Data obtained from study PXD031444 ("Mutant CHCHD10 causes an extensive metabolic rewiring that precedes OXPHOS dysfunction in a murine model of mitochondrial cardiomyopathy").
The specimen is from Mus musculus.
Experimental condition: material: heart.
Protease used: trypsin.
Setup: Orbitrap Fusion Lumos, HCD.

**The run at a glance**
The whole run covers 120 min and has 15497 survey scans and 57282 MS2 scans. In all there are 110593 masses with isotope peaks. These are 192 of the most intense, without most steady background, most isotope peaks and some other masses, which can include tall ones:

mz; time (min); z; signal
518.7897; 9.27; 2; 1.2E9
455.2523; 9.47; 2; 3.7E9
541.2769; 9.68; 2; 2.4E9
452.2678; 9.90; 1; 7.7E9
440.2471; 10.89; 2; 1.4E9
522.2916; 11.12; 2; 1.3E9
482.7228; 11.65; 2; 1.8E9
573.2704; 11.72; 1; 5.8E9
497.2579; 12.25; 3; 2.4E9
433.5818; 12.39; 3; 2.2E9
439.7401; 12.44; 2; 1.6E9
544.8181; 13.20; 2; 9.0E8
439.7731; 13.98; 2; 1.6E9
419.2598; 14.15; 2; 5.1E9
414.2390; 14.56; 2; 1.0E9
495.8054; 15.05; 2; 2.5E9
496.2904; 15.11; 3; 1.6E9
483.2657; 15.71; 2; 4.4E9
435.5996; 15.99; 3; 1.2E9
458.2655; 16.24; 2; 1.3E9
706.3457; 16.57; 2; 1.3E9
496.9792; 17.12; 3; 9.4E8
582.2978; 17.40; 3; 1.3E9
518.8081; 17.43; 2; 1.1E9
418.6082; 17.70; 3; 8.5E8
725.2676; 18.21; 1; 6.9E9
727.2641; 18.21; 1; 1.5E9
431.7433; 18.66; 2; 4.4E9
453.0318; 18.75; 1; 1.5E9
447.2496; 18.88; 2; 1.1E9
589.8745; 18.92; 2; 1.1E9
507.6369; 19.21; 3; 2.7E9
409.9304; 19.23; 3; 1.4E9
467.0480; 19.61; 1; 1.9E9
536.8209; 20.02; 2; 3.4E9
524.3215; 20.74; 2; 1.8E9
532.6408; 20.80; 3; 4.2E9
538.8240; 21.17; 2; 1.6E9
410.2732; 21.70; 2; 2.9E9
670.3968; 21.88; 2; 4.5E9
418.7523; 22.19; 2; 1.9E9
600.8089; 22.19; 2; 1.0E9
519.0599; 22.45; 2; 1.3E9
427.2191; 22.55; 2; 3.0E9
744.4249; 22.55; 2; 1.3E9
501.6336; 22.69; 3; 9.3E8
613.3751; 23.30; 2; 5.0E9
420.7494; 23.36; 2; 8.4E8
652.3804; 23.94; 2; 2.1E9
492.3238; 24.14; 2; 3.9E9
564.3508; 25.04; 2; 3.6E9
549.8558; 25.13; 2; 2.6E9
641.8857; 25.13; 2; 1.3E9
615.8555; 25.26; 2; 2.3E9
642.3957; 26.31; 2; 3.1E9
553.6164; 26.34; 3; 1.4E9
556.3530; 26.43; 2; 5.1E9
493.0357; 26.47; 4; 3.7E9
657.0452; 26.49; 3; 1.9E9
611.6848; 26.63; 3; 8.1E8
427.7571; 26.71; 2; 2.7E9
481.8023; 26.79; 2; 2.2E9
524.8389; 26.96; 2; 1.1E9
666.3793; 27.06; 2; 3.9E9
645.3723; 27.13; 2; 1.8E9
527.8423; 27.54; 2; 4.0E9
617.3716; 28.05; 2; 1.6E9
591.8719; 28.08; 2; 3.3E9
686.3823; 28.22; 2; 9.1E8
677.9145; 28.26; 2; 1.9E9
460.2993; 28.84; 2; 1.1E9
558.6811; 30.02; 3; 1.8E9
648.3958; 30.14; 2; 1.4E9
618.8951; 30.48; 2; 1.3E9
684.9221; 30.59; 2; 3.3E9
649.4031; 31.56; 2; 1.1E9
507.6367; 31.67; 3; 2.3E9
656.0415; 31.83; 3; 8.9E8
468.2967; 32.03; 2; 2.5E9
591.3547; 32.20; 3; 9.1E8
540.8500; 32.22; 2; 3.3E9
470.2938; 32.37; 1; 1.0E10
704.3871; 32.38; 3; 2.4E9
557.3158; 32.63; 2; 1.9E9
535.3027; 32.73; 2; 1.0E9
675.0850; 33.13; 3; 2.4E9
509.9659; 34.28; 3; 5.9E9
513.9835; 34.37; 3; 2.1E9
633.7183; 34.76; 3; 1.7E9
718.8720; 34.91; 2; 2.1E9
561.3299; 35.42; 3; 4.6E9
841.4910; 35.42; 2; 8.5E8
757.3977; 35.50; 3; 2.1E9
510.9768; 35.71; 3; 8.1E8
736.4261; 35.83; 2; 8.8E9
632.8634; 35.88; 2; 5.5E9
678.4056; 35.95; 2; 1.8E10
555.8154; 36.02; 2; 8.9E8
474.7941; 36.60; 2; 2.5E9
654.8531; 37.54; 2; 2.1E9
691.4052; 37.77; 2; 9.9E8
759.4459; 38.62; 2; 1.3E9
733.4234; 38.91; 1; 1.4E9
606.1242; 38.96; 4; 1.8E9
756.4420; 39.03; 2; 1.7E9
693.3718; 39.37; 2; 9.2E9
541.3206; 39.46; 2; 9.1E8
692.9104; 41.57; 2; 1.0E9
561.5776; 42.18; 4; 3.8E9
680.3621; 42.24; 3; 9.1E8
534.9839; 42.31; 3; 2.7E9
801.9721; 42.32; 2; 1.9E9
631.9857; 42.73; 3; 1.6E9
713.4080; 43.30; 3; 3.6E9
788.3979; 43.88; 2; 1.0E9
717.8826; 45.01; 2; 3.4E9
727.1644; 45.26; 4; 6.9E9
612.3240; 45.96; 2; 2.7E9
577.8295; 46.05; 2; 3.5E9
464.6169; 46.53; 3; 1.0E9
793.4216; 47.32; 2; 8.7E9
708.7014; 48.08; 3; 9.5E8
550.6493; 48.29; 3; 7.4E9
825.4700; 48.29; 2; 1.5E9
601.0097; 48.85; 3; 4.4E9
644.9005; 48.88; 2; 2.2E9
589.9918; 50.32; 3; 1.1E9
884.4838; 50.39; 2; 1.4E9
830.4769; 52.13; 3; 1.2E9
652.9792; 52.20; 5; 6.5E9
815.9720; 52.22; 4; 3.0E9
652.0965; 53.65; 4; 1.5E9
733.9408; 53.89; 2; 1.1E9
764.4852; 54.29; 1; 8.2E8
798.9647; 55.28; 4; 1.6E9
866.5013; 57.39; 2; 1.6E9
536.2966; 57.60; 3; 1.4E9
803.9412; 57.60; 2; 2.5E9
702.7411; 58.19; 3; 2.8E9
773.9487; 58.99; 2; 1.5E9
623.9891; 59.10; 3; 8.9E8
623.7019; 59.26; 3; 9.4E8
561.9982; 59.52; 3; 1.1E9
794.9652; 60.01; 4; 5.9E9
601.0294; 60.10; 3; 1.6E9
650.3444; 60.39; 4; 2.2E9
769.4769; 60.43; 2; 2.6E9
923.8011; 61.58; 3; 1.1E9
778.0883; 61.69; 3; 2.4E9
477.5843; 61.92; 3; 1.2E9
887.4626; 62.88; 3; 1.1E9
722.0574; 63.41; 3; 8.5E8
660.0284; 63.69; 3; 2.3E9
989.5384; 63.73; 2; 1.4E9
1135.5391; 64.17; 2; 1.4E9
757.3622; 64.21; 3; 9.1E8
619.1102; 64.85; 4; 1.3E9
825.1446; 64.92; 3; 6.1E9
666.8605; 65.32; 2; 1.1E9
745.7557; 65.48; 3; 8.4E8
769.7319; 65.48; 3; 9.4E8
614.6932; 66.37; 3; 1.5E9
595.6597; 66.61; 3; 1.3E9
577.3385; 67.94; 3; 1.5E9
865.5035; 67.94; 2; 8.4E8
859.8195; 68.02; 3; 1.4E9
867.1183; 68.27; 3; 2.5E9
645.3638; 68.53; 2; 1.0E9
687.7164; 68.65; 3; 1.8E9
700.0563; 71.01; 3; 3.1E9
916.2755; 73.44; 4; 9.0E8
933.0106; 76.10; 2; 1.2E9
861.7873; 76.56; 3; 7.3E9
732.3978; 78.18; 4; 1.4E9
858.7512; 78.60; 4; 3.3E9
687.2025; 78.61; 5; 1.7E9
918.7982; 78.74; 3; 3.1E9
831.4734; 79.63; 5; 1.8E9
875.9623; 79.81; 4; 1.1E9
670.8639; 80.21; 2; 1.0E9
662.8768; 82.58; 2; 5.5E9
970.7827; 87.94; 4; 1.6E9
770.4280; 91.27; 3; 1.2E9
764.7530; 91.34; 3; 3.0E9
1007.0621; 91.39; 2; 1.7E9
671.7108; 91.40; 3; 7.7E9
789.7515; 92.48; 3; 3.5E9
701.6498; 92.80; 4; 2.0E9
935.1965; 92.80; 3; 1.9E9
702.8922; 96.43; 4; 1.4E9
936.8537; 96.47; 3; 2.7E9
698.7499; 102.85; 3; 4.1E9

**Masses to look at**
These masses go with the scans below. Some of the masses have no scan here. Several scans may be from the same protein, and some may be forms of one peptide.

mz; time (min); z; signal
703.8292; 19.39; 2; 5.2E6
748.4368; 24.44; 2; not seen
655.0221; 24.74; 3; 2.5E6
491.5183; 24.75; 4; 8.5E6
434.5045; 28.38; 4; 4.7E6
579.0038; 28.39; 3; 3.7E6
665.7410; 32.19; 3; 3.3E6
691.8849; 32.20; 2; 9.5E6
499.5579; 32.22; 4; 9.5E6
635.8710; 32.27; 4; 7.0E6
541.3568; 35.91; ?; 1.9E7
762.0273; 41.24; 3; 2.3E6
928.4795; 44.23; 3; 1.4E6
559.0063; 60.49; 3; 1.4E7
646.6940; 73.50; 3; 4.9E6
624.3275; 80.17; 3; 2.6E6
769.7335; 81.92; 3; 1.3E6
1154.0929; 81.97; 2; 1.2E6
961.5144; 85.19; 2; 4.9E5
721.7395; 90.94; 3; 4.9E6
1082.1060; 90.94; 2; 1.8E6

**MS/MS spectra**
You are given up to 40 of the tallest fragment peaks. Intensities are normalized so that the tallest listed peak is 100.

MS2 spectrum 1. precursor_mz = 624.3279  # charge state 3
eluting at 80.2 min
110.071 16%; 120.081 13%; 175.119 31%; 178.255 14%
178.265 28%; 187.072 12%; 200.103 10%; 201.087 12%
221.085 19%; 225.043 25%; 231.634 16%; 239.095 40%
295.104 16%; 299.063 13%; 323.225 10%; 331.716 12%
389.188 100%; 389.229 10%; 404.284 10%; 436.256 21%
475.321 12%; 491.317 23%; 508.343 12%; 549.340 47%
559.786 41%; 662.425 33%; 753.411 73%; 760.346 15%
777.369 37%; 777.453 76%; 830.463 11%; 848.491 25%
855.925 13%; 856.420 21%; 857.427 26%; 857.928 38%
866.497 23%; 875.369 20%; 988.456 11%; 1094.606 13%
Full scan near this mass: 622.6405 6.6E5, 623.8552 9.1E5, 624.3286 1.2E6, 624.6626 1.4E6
Putative IDs:
1. (tmtpro)-SVFDILDGEEMRR [0.99]
Protein: Cap-specific mRNA (nucleoside-2'-O-)-methyltransferase 1 (Cmtr1, Q9DBC3)
Identified fragments:
imm(F) 120.081
y1 175.119
internal GE 187.072
y3²⁺ 231.634
y6²⁺ 389.188
b2 491.317
y9²⁺ 559.786
b4 753.411
y6-NH3 760.346
y6 777.369
b5-H2O 848.491
b5 866.497
y7-NH3 875.369
y8-NH3 988.456
b7 1094.606

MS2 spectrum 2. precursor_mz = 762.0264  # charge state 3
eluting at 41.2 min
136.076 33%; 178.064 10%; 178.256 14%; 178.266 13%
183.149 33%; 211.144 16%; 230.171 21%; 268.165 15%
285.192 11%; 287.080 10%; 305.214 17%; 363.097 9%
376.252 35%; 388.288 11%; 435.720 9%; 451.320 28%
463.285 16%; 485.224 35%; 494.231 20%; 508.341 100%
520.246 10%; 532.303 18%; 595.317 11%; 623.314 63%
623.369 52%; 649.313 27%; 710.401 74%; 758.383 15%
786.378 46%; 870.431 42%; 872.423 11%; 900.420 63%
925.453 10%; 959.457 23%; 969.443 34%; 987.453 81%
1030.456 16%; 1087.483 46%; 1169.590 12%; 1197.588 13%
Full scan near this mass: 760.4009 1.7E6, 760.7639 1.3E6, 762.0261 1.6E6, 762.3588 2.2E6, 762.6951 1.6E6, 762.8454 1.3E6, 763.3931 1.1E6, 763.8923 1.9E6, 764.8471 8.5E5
Putative IDs:
1. (tmtpro)-ASC(cam)YNSPLGC(cam)C(cam)SDGK(tmtpro) [0.99]
Protein: Agrin (Agrn, M0QWP1)
Identified fragments:
imm(Y) 136.076
internal PL-CO 183.149
internal PL 211.144
internal PLG 268.165
cleaved tag 305.214
internal C(cam)SD 363.097
b1 376.252
y5²⁺ 435.720
y1 451.320
b2 463.285
y2 508.341
a3 595.317
b3 623.314
y3 623.369
y9²⁺ 649.313
y4 710.401
a4 758.383
b4 786.378
y5 870.431
a5 872.423
b5 900.420
a6 959.457
b6-H2O 969.443
b6 987.453
y6 1030.456
y7 1087.483
a8 1169.590
b8 1197.588

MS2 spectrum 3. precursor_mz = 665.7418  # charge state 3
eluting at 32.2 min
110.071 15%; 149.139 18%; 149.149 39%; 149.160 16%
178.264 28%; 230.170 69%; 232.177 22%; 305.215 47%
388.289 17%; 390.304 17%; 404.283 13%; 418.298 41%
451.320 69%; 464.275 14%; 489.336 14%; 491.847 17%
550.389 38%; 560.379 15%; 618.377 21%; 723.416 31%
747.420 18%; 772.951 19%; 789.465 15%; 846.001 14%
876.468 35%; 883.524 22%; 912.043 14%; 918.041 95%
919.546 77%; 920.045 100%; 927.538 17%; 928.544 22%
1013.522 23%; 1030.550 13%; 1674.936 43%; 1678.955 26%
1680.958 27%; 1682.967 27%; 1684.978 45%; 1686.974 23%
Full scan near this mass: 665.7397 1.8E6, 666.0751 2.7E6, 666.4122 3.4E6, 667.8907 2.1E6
Putative IDs:
1. (tmtpro)-LAEEEHK(tmtpro)VK(tmtpro) [0.99]
Protein: Peptidyl-prolyl cis-trans isomerase FKBP4 (Fkbp4, P30416)
Identified fragments:
imm(H) 110.071
cleaved tag 305.215
a1 390.304
b1 418.298
y1 451.320
b2 489.336
y3²⁺ 491.847
y2 550.389
y4²⁺ 560.379
b3 618.377
b7²⁺ 723.416
b4 747.420
b8²⁺ 772.951
y8²⁺ 789.465
b5 876.468
b6 1013.522

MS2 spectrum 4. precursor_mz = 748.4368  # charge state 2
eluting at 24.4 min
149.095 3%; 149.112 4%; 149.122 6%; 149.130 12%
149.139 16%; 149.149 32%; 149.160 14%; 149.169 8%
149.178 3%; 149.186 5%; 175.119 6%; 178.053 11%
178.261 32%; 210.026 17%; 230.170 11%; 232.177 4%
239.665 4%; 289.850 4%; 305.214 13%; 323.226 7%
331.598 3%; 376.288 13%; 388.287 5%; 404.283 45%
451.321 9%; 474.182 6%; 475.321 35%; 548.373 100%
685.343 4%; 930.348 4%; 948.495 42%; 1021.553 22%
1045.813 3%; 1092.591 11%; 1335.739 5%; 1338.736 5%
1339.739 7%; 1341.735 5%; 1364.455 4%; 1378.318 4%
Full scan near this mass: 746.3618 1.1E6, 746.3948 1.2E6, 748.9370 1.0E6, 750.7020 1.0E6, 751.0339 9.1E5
Putative IDs:
1. (tmtpro)-VAPSSSDPK(tmtpro) [0.50]
Protein: Cap-specific mRNA (nucleoside-2'-O-)-methyltransferase 1 (Cmtr1, Q9DBC3), if the peptide is right
Identified fragments:
cleaved tag 305.214
a1 376.288
b1 404.283
y1 451.321
internal PSSSD 474.182
b2 475.321
y2 548.373
b7 948.495
y7 1021.553
y8 1092.591

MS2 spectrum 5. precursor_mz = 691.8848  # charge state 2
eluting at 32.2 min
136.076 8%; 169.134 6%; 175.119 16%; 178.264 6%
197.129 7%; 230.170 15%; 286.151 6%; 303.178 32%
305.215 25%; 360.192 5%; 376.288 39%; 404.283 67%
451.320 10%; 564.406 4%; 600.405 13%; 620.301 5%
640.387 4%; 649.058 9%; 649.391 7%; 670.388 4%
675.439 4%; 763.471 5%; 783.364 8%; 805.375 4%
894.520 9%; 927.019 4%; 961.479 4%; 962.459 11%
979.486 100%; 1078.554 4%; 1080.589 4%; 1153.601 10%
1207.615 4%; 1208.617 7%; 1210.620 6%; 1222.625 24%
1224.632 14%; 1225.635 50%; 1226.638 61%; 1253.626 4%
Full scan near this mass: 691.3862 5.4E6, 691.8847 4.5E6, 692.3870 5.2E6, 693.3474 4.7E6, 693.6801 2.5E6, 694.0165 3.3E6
Putative IDs:
1. (tmtpro)-VPVYSTEQR [0.99]
Protein: Multimerin-2 (Mmrn2, A6H6E2)
Identified fragments:
imm(Y) 136.076
internal PV-CO 169.134
y1 175.119
internal PV 197.129
y2-NH3 286.151
y2 303.178
cleaved tag 305.215
internal PVY 360.192
a1 376.288
b1 404.283
b3 600.405
y5 620.301
b4 763.471
y6 783.364
y8-H2O 961.479
y8-NH3 962.459
y8 979.486
b7 1080.589

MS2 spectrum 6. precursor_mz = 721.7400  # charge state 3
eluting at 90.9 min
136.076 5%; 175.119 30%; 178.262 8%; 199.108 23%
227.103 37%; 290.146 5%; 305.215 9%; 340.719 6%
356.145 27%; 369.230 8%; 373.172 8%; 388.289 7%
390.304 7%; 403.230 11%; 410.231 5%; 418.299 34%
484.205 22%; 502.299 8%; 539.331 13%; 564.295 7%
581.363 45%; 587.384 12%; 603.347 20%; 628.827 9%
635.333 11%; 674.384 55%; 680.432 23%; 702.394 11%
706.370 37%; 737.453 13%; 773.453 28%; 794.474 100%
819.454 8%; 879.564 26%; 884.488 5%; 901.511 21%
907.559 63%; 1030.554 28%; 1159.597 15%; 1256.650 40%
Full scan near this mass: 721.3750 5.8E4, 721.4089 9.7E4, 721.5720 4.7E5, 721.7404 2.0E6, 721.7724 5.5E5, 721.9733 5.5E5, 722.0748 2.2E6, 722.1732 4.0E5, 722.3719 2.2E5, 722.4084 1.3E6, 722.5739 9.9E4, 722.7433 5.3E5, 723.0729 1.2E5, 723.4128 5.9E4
Putative IDs:
1. (tmtpro)-LYVGGLPEEQVATVLDR [0.99]
Protein: Agrin (Agrn, M0QWP1)
Identified fragments:
imm(Y) 136.076
y1 175.119
internal PE-CO 199.108
internal PE 227.103
y2 290.146
cleaved tag 305.215
internal PEE 356.145
a1 390.304
y3 403.230
b1 418.299
internal PEEQ 484.205
y4 502.299
b2 581.363
y5 603.347
y11²⁺ 628.827
y6 674.384
b3 680.432
b4 737.453
y7 773.453
b5 794.474
a6 879.564
y8-NH3 884.488
y8 901.511
b6 907.559
y9 1030.554
y10 1159.597
y11 1256.650
Looks chimeric with: (tmtpro)-SGDAAIVDMVPGK(tmtpro)PMC(cam)VESFSDYPPLGR, 5+, precursor 721.57. Ions: y5 539.331, b3 564.295, b4 635.333, y6 702.394, b5 706.370, b6 819.454

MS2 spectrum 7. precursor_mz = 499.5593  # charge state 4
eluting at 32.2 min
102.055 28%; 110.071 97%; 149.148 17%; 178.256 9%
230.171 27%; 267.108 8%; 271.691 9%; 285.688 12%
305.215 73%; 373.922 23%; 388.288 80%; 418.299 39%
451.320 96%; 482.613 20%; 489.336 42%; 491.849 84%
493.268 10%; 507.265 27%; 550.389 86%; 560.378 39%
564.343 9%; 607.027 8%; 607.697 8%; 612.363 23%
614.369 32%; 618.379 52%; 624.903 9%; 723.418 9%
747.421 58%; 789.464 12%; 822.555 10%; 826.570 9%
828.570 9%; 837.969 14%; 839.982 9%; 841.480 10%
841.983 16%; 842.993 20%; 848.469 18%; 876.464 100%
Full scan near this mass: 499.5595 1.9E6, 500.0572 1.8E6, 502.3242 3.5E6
Same neutral mass as scan 3, at another charge and at about the same time. Shared peaks include scan 3's b4, b5, b7²⁺, y1, y2, y3²⁺, y4²⁺ and y8²⁺.
Putative IDs:
1. (tmtpro)-LAEEEHK(tmtpro)VK(tmtpro) [0.99]
Protein: Peptidyl-prolyl cis-trans isomerase FKBP4 (Fkbp4, P30416)
Identified fragments:
imm(E) 102.055
imm(H) 110.071
internal EH 267.108
cleaved tag 305.215
y4³⁺ 373.922
b1 418.299
y1 451.320
b7³⁺ 482.613
b2 489.336
y3²⁺ 491.849
b6²⁺ 507.265
y2 550.389
y4²⁺ 560.378
b3 618.379
y5²⁺ 624.903
b7²⁺ 723.418
b4 747.421
y8²⁺ 789.464
a5 848.469
b5 876.464

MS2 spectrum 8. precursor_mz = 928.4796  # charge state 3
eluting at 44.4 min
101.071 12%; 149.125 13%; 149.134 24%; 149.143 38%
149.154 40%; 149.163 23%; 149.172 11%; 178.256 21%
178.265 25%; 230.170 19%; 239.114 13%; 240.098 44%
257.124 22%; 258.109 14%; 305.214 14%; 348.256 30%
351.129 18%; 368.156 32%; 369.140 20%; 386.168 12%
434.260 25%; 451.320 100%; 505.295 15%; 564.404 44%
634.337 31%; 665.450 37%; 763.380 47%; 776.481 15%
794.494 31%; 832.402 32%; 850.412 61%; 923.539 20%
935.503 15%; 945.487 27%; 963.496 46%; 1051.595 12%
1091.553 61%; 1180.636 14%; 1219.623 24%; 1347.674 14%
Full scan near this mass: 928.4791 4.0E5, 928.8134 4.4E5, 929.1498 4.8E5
Putative IDs:
1. (tmtpro)-EAEESLQQQQQEQEETLK(tmtpro) [0.99]
Protein: GRIP1-associated protein 1 (Gripap1, Q8VD04)
Identified fragments:
imm(Q) 101.071
internal QE-H2O 240.098
internal QQ 257.124
internal QE 258.109
cleaved tag 305.214
internal QQE-H2O 368.156
internal QQE 386.168
b1 434.260
y1 451.320
b2 505.295
y2 564.404
b3 634.337
y3 665.450
b4 763.380
y4-H2O 776.481
y4 794.494
b5-H2O 832.402
b5 850.412
y5 923.539
a6 935.503
b6-H2O 945.487
b6 963.496
y6 1051.595
b7 1091.553
y7 1180.636
b8 1219.623
b9 1347.674

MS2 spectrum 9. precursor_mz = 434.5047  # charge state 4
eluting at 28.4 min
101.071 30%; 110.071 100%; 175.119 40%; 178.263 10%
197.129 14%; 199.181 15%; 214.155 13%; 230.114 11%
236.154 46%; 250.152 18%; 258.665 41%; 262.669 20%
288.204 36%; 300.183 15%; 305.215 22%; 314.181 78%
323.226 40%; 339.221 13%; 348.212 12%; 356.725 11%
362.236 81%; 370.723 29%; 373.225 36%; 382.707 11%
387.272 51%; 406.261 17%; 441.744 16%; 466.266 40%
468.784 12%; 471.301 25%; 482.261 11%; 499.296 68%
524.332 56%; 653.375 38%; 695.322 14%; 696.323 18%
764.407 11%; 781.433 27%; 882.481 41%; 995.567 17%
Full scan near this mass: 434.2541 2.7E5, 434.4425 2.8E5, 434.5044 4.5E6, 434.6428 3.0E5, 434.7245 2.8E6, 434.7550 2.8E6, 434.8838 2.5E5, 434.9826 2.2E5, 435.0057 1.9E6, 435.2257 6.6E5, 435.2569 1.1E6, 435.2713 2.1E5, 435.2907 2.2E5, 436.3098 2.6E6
Putative IDs:
1. (tmtpro)-GHQLLTQEHVLR [0.99]
Protein: Agrin (Agrn, M0QWP1)
Identified fragments:
imm(Q) 101.071
imm(H) 110.071
y1 175.119
internal TQ 230.114
b2²⁺ 250.152
y4²⁺ 262.669
y2 288.204
cleaved tag 305.215
b3²⁺ 314.181
b1 362.236
b4²⁺ 370.723
y6-NH3²⁺ 382.707
y3 387.272
y7²⁺ 441.744
b6-H2O²⁺ 468.784
a2 471.301
b2 499.296
y4 524.332
y5 653.375
y6-NH3 764.407
y6 781.433
y7 882.481
y8 995.567

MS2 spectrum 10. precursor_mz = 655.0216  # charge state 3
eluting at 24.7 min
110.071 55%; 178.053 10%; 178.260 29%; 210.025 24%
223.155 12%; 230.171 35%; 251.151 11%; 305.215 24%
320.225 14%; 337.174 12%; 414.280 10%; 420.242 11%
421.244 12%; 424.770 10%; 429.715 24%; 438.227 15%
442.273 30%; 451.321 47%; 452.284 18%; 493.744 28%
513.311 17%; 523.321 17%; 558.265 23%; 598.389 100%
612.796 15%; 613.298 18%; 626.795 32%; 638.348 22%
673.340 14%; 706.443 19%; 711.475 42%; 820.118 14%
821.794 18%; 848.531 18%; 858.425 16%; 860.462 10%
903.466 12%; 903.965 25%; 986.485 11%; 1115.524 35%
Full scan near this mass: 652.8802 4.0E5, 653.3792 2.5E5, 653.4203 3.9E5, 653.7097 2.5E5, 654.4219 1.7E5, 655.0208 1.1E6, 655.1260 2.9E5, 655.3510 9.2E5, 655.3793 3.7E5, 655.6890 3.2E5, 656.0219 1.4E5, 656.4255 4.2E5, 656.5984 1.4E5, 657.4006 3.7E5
Putative IDs:
1. (tmtpro)-HAC(cam)ANQEHIFK(tmtpro) [0.99]
Protein: Agrin (Agrn, M0QWP1)
Identified fragments:
imm(H) 110.071
internal HI-CO 223.155
internal HI 251.151
cleaved tag 305.215
b3²⁺ 337.174
a1 414.280
y4²⁺ 424.770
b5²⁺ 429.715
b1 442.273
y1 451.321
b6²⁺ 493.744
b2 513.311
b7²⁺ 558.265
y2 598.389
b8²⁺ 626.795
b3 673.340
y3 711.475
y4 848.531
b5 858.425
b6 986.485
b7 1115.524

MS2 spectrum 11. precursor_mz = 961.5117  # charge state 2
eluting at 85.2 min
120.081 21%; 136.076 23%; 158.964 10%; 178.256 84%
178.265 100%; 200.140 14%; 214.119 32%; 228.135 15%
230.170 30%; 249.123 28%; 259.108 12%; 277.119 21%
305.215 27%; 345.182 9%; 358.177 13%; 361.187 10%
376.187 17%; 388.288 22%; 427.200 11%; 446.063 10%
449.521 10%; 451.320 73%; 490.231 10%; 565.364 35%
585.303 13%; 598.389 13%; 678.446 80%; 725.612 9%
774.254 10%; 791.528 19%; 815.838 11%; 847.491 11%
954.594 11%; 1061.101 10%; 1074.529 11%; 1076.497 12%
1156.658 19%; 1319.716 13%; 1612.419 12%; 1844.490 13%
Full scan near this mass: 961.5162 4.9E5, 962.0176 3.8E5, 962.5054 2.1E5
Putative IDs:
1. EFVNLYSDYILNK(tmtpro) [0.90]
Protein: Ubiquitin-protein ligase E3A (Ube3a, O08759)
Identified fragments:
imm(F) 120.081
imm(Y) 136.076
internal NL-CO 200.140
internal VN 214.119
internal NL 228.135
a2 249.123
b2-H2O 259.108
b2 277.119
cleaved tag 305.215
b3-H2O 358.177
internal FVN 361.187
b3 376.187
y1 451.320
b4 490.231
y2 565.364
b5-H2O 585.303
y3 678.446
y4 791.528
y5 954.594
y7 1156.658
y8 1319.716

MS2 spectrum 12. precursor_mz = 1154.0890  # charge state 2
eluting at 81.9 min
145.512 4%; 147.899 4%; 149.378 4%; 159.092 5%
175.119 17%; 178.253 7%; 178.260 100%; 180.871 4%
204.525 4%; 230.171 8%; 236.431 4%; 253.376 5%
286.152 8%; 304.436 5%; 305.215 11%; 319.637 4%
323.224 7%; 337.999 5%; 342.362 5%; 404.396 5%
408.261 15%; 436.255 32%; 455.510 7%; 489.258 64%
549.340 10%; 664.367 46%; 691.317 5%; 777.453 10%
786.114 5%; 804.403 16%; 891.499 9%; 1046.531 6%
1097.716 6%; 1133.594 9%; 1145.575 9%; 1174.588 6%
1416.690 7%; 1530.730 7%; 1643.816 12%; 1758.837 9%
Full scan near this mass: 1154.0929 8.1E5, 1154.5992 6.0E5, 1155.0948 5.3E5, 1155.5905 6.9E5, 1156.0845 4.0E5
Putative IDs:
1. (tmtpro)-MLDINNQQLELSDWQR [0.99]
Protein: Agrin (Agrn, M0QWP1)
Identified fragments:
imm(W) 159.092
y1 175.119
y2-NH3 286.152
cleaved tag 305.215
a1 408.261
b1 436.255
y3 489.258
b2 549.340
b3 664.367
y5 691.317
b4 777.453
y6 804.403
b5 891.499
y8 1046.531
b7 1133.594
parent-NH3²⁺ 1145.575
y9 1174.588
y11 1416.690
y12 1530.730
y13 1643.816
y14 1758.837

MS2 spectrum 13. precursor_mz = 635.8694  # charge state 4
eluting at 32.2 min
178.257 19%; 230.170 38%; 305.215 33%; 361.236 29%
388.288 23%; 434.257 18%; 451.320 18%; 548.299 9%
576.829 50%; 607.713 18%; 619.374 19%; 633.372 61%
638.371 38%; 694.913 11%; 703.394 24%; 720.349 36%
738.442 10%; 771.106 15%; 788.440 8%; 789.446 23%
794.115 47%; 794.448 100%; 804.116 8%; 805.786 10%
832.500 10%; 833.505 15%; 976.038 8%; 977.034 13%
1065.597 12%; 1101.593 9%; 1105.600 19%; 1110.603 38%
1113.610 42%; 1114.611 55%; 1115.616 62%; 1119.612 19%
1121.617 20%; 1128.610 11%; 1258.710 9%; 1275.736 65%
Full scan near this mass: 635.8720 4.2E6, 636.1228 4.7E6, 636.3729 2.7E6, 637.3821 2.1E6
Putative IDs:
1. (tmtpro)-ENGDK(tmtpro)IPITNENRK(tmtpro) [0.99]
Protein: Ubiquitin-protein ligase E3A (Ube3a, O08759)
Identified fragments:
cleaved tag 305.215
y3²⁺ 361.236
b1 434.257
y1 451.320
b2 548.299
b5²⁺ 576.829
y10³⁺ 607.713
b6²⁺ 633.372
y8²⁺ 638.371
y9²⁺ 694.913
b4 720.349
b8²⁺ 738.442
y4-H2O 832.500
y6 1065.597
y8-NH3 1258.710
y8 1275.736

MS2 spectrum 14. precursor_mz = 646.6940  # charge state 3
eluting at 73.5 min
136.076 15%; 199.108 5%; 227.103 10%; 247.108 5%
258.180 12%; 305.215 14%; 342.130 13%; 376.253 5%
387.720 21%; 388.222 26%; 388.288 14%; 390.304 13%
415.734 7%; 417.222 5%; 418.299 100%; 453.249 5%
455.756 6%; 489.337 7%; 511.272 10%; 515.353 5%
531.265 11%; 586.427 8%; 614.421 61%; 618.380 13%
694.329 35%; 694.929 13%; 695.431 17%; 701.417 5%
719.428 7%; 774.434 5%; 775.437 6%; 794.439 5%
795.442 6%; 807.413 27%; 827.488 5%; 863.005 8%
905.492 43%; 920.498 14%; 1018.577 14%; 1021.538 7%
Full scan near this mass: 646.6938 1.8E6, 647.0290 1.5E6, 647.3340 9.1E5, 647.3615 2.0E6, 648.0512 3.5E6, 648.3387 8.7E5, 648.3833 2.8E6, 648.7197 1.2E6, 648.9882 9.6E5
Putative IDs:
1. (tmtpro)-ALETEGLLLYNGNAR [0.99]
Protein: Agrin (Agrn, M0QWP1)
Identified fragments:
imm(Y) 136.076
cleaved tag 305.215
b1 376.253
y4 417.222
b2 489.337
y5 531.265
b3 618.380
y6 694.329
b4-H2O 701.417
b4 719.428
y7 807.413
b6 905.492
y8 920.498
b7 1018.577

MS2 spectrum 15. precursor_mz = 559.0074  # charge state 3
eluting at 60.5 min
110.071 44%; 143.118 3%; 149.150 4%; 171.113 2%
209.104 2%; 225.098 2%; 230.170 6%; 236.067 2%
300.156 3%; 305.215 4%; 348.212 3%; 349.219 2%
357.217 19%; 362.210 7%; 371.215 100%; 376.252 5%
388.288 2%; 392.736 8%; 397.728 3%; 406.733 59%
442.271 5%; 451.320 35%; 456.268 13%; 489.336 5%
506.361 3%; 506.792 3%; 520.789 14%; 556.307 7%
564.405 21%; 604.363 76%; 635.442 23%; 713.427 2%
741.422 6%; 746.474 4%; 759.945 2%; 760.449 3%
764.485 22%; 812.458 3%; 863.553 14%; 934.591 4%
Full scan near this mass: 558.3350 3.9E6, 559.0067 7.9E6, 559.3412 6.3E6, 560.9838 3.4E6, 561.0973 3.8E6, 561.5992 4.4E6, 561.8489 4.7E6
Putative IDs:
1. (tmtpro)-ALDHAVEALK(tmtpro) [0.99]
Protein: Multimerin-2 (Mmrn2, A6H6E2)
Identified fragments:
imm(H) 110.071
internal AV-CO 143.118
internal AV 171.113
internal HA 209.104
internal AVE 300.156
cleaved tag 305.215
b4-H2O²⁺ 362.210
b4²⁺ 371.215
b1 376.252
b5-H2O²⁺ 397.728
b5²⁺ 406.733
y1 451.320
b6²⁺ 456.268
b2 489.336
b7²⁺ 520.789
b8²⁺ 556.307
y2 564.405
b3 604.363
y3 635.442
a4 713.427
b4 741.422
y4-H2O 746.474
y4 764.485
b5 812.458
y5 863.553
y6 934.591

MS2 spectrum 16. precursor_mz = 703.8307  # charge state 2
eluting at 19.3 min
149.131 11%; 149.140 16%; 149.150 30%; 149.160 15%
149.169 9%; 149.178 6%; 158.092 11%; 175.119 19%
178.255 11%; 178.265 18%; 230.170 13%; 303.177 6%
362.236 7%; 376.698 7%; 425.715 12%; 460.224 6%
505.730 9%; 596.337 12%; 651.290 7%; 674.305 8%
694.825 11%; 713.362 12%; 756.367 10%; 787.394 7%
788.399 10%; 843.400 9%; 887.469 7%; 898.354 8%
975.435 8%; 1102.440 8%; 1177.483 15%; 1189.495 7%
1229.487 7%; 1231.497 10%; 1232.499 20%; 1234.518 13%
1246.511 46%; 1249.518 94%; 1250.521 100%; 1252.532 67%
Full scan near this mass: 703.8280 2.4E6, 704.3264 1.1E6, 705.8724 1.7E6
Putative IDs:
1. (tmtpro)-GFSC(cam)SC(cam)TAGR [0.90]
Protein: Agrin (Agrn, M0QWP1)
Identified fragments:
y1-NH3 158.092
y1 175.119
y3 303.177
b1 362.236
b3 596.337
y6 651.290
parent-H2O²⁺ 694.825
b4 756.367
b5 843.400
y8 898.354

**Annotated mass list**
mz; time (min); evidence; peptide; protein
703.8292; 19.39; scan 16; (tmtpro)-GFSC(cam)SC(cam)TAGR; Agrn
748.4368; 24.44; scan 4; (tmtpro)-VAPSSSDPK(tmtpro) (uncertain); Cmtr1, if the peptide is right
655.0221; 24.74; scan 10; (tmtpro)-HAC(cam)ANQEHIFK(tmtpro); Agrn
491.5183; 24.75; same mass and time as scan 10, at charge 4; (tmtpro)-HAC(cam)ANQEHIFK(tmtpro); Agrn
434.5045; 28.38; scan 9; (tmtpro)-GHQLLTQEHVLR; Agrn
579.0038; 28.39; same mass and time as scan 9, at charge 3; (tmtpro)-GHQLLTQEHVLR; Agrn
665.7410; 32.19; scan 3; (tmtpro)-LAEEEHK(tmtpro)VK(tmtpro); Fkbp4
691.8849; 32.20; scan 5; (tmtpro)-VPVYSTEQR; Mmrn2
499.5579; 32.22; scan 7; (tmtpro)-LAEEEHK(tmtpro)VK(tmtpro); Fkbp4
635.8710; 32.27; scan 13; (tmtpro)-ENGDK(tmtpro)IPITNENRK(tmtpro); Ube3a
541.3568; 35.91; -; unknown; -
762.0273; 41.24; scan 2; (tmtpro)-ASC(cam)YNSPLGC(cam)C(cam)SDGK(tmtpro); Agrn
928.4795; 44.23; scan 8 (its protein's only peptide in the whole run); (tmtpro)-EAEESLQQQQQEQEETLK(tmtpro); Gripap1 (rests on one peptide)
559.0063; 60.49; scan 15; (tmtpro)-ALDHAVEALK(tmtpro); Mmrn2
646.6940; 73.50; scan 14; (tmtpro)-ALETEGLLLYNGNAR; Agrn
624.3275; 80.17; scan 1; (tmtpro)-SVFDILDGEEMRR; Cmtr1
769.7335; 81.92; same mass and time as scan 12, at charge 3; (tmtpro)-MLDINNQQLELSDWQR; Agrn
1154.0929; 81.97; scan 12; (tmtpro)-MLDINNQQLELSDWQR; Agrn
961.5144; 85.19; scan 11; EFVNLYSDYILNK(tmtpro); Ube3a
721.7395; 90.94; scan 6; (tmtpro)-LYVGGLPEEQVATVLDR; Agrn
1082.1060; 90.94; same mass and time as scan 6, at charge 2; (tmtpro)-LYVGGLPEEQVATVLDR; Agrn

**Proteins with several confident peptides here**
- Scans 2, 6, 9, 10, 12, 14 and 16: 7 peptides of Agrin (Agrn, M0QWP1). These scans cover residues 303-313, 1094-1108, 1341-1350, 1391-1405, 1482-1498, 1511-1526 and 1784-1795 of its 2034 residues.
- Scans 5 and 15: 2 peptides of Multimerin-2 (Mmrn2, A6H6E2). These scans cover residues 570-579 and 889-897 of its 943 residues.
- Scans 11 and 13: 2 peptides of Ubiquitin-protein ligase E3A (Ube3a, O08759). These scans cover residues 693-719 of its 870 residues.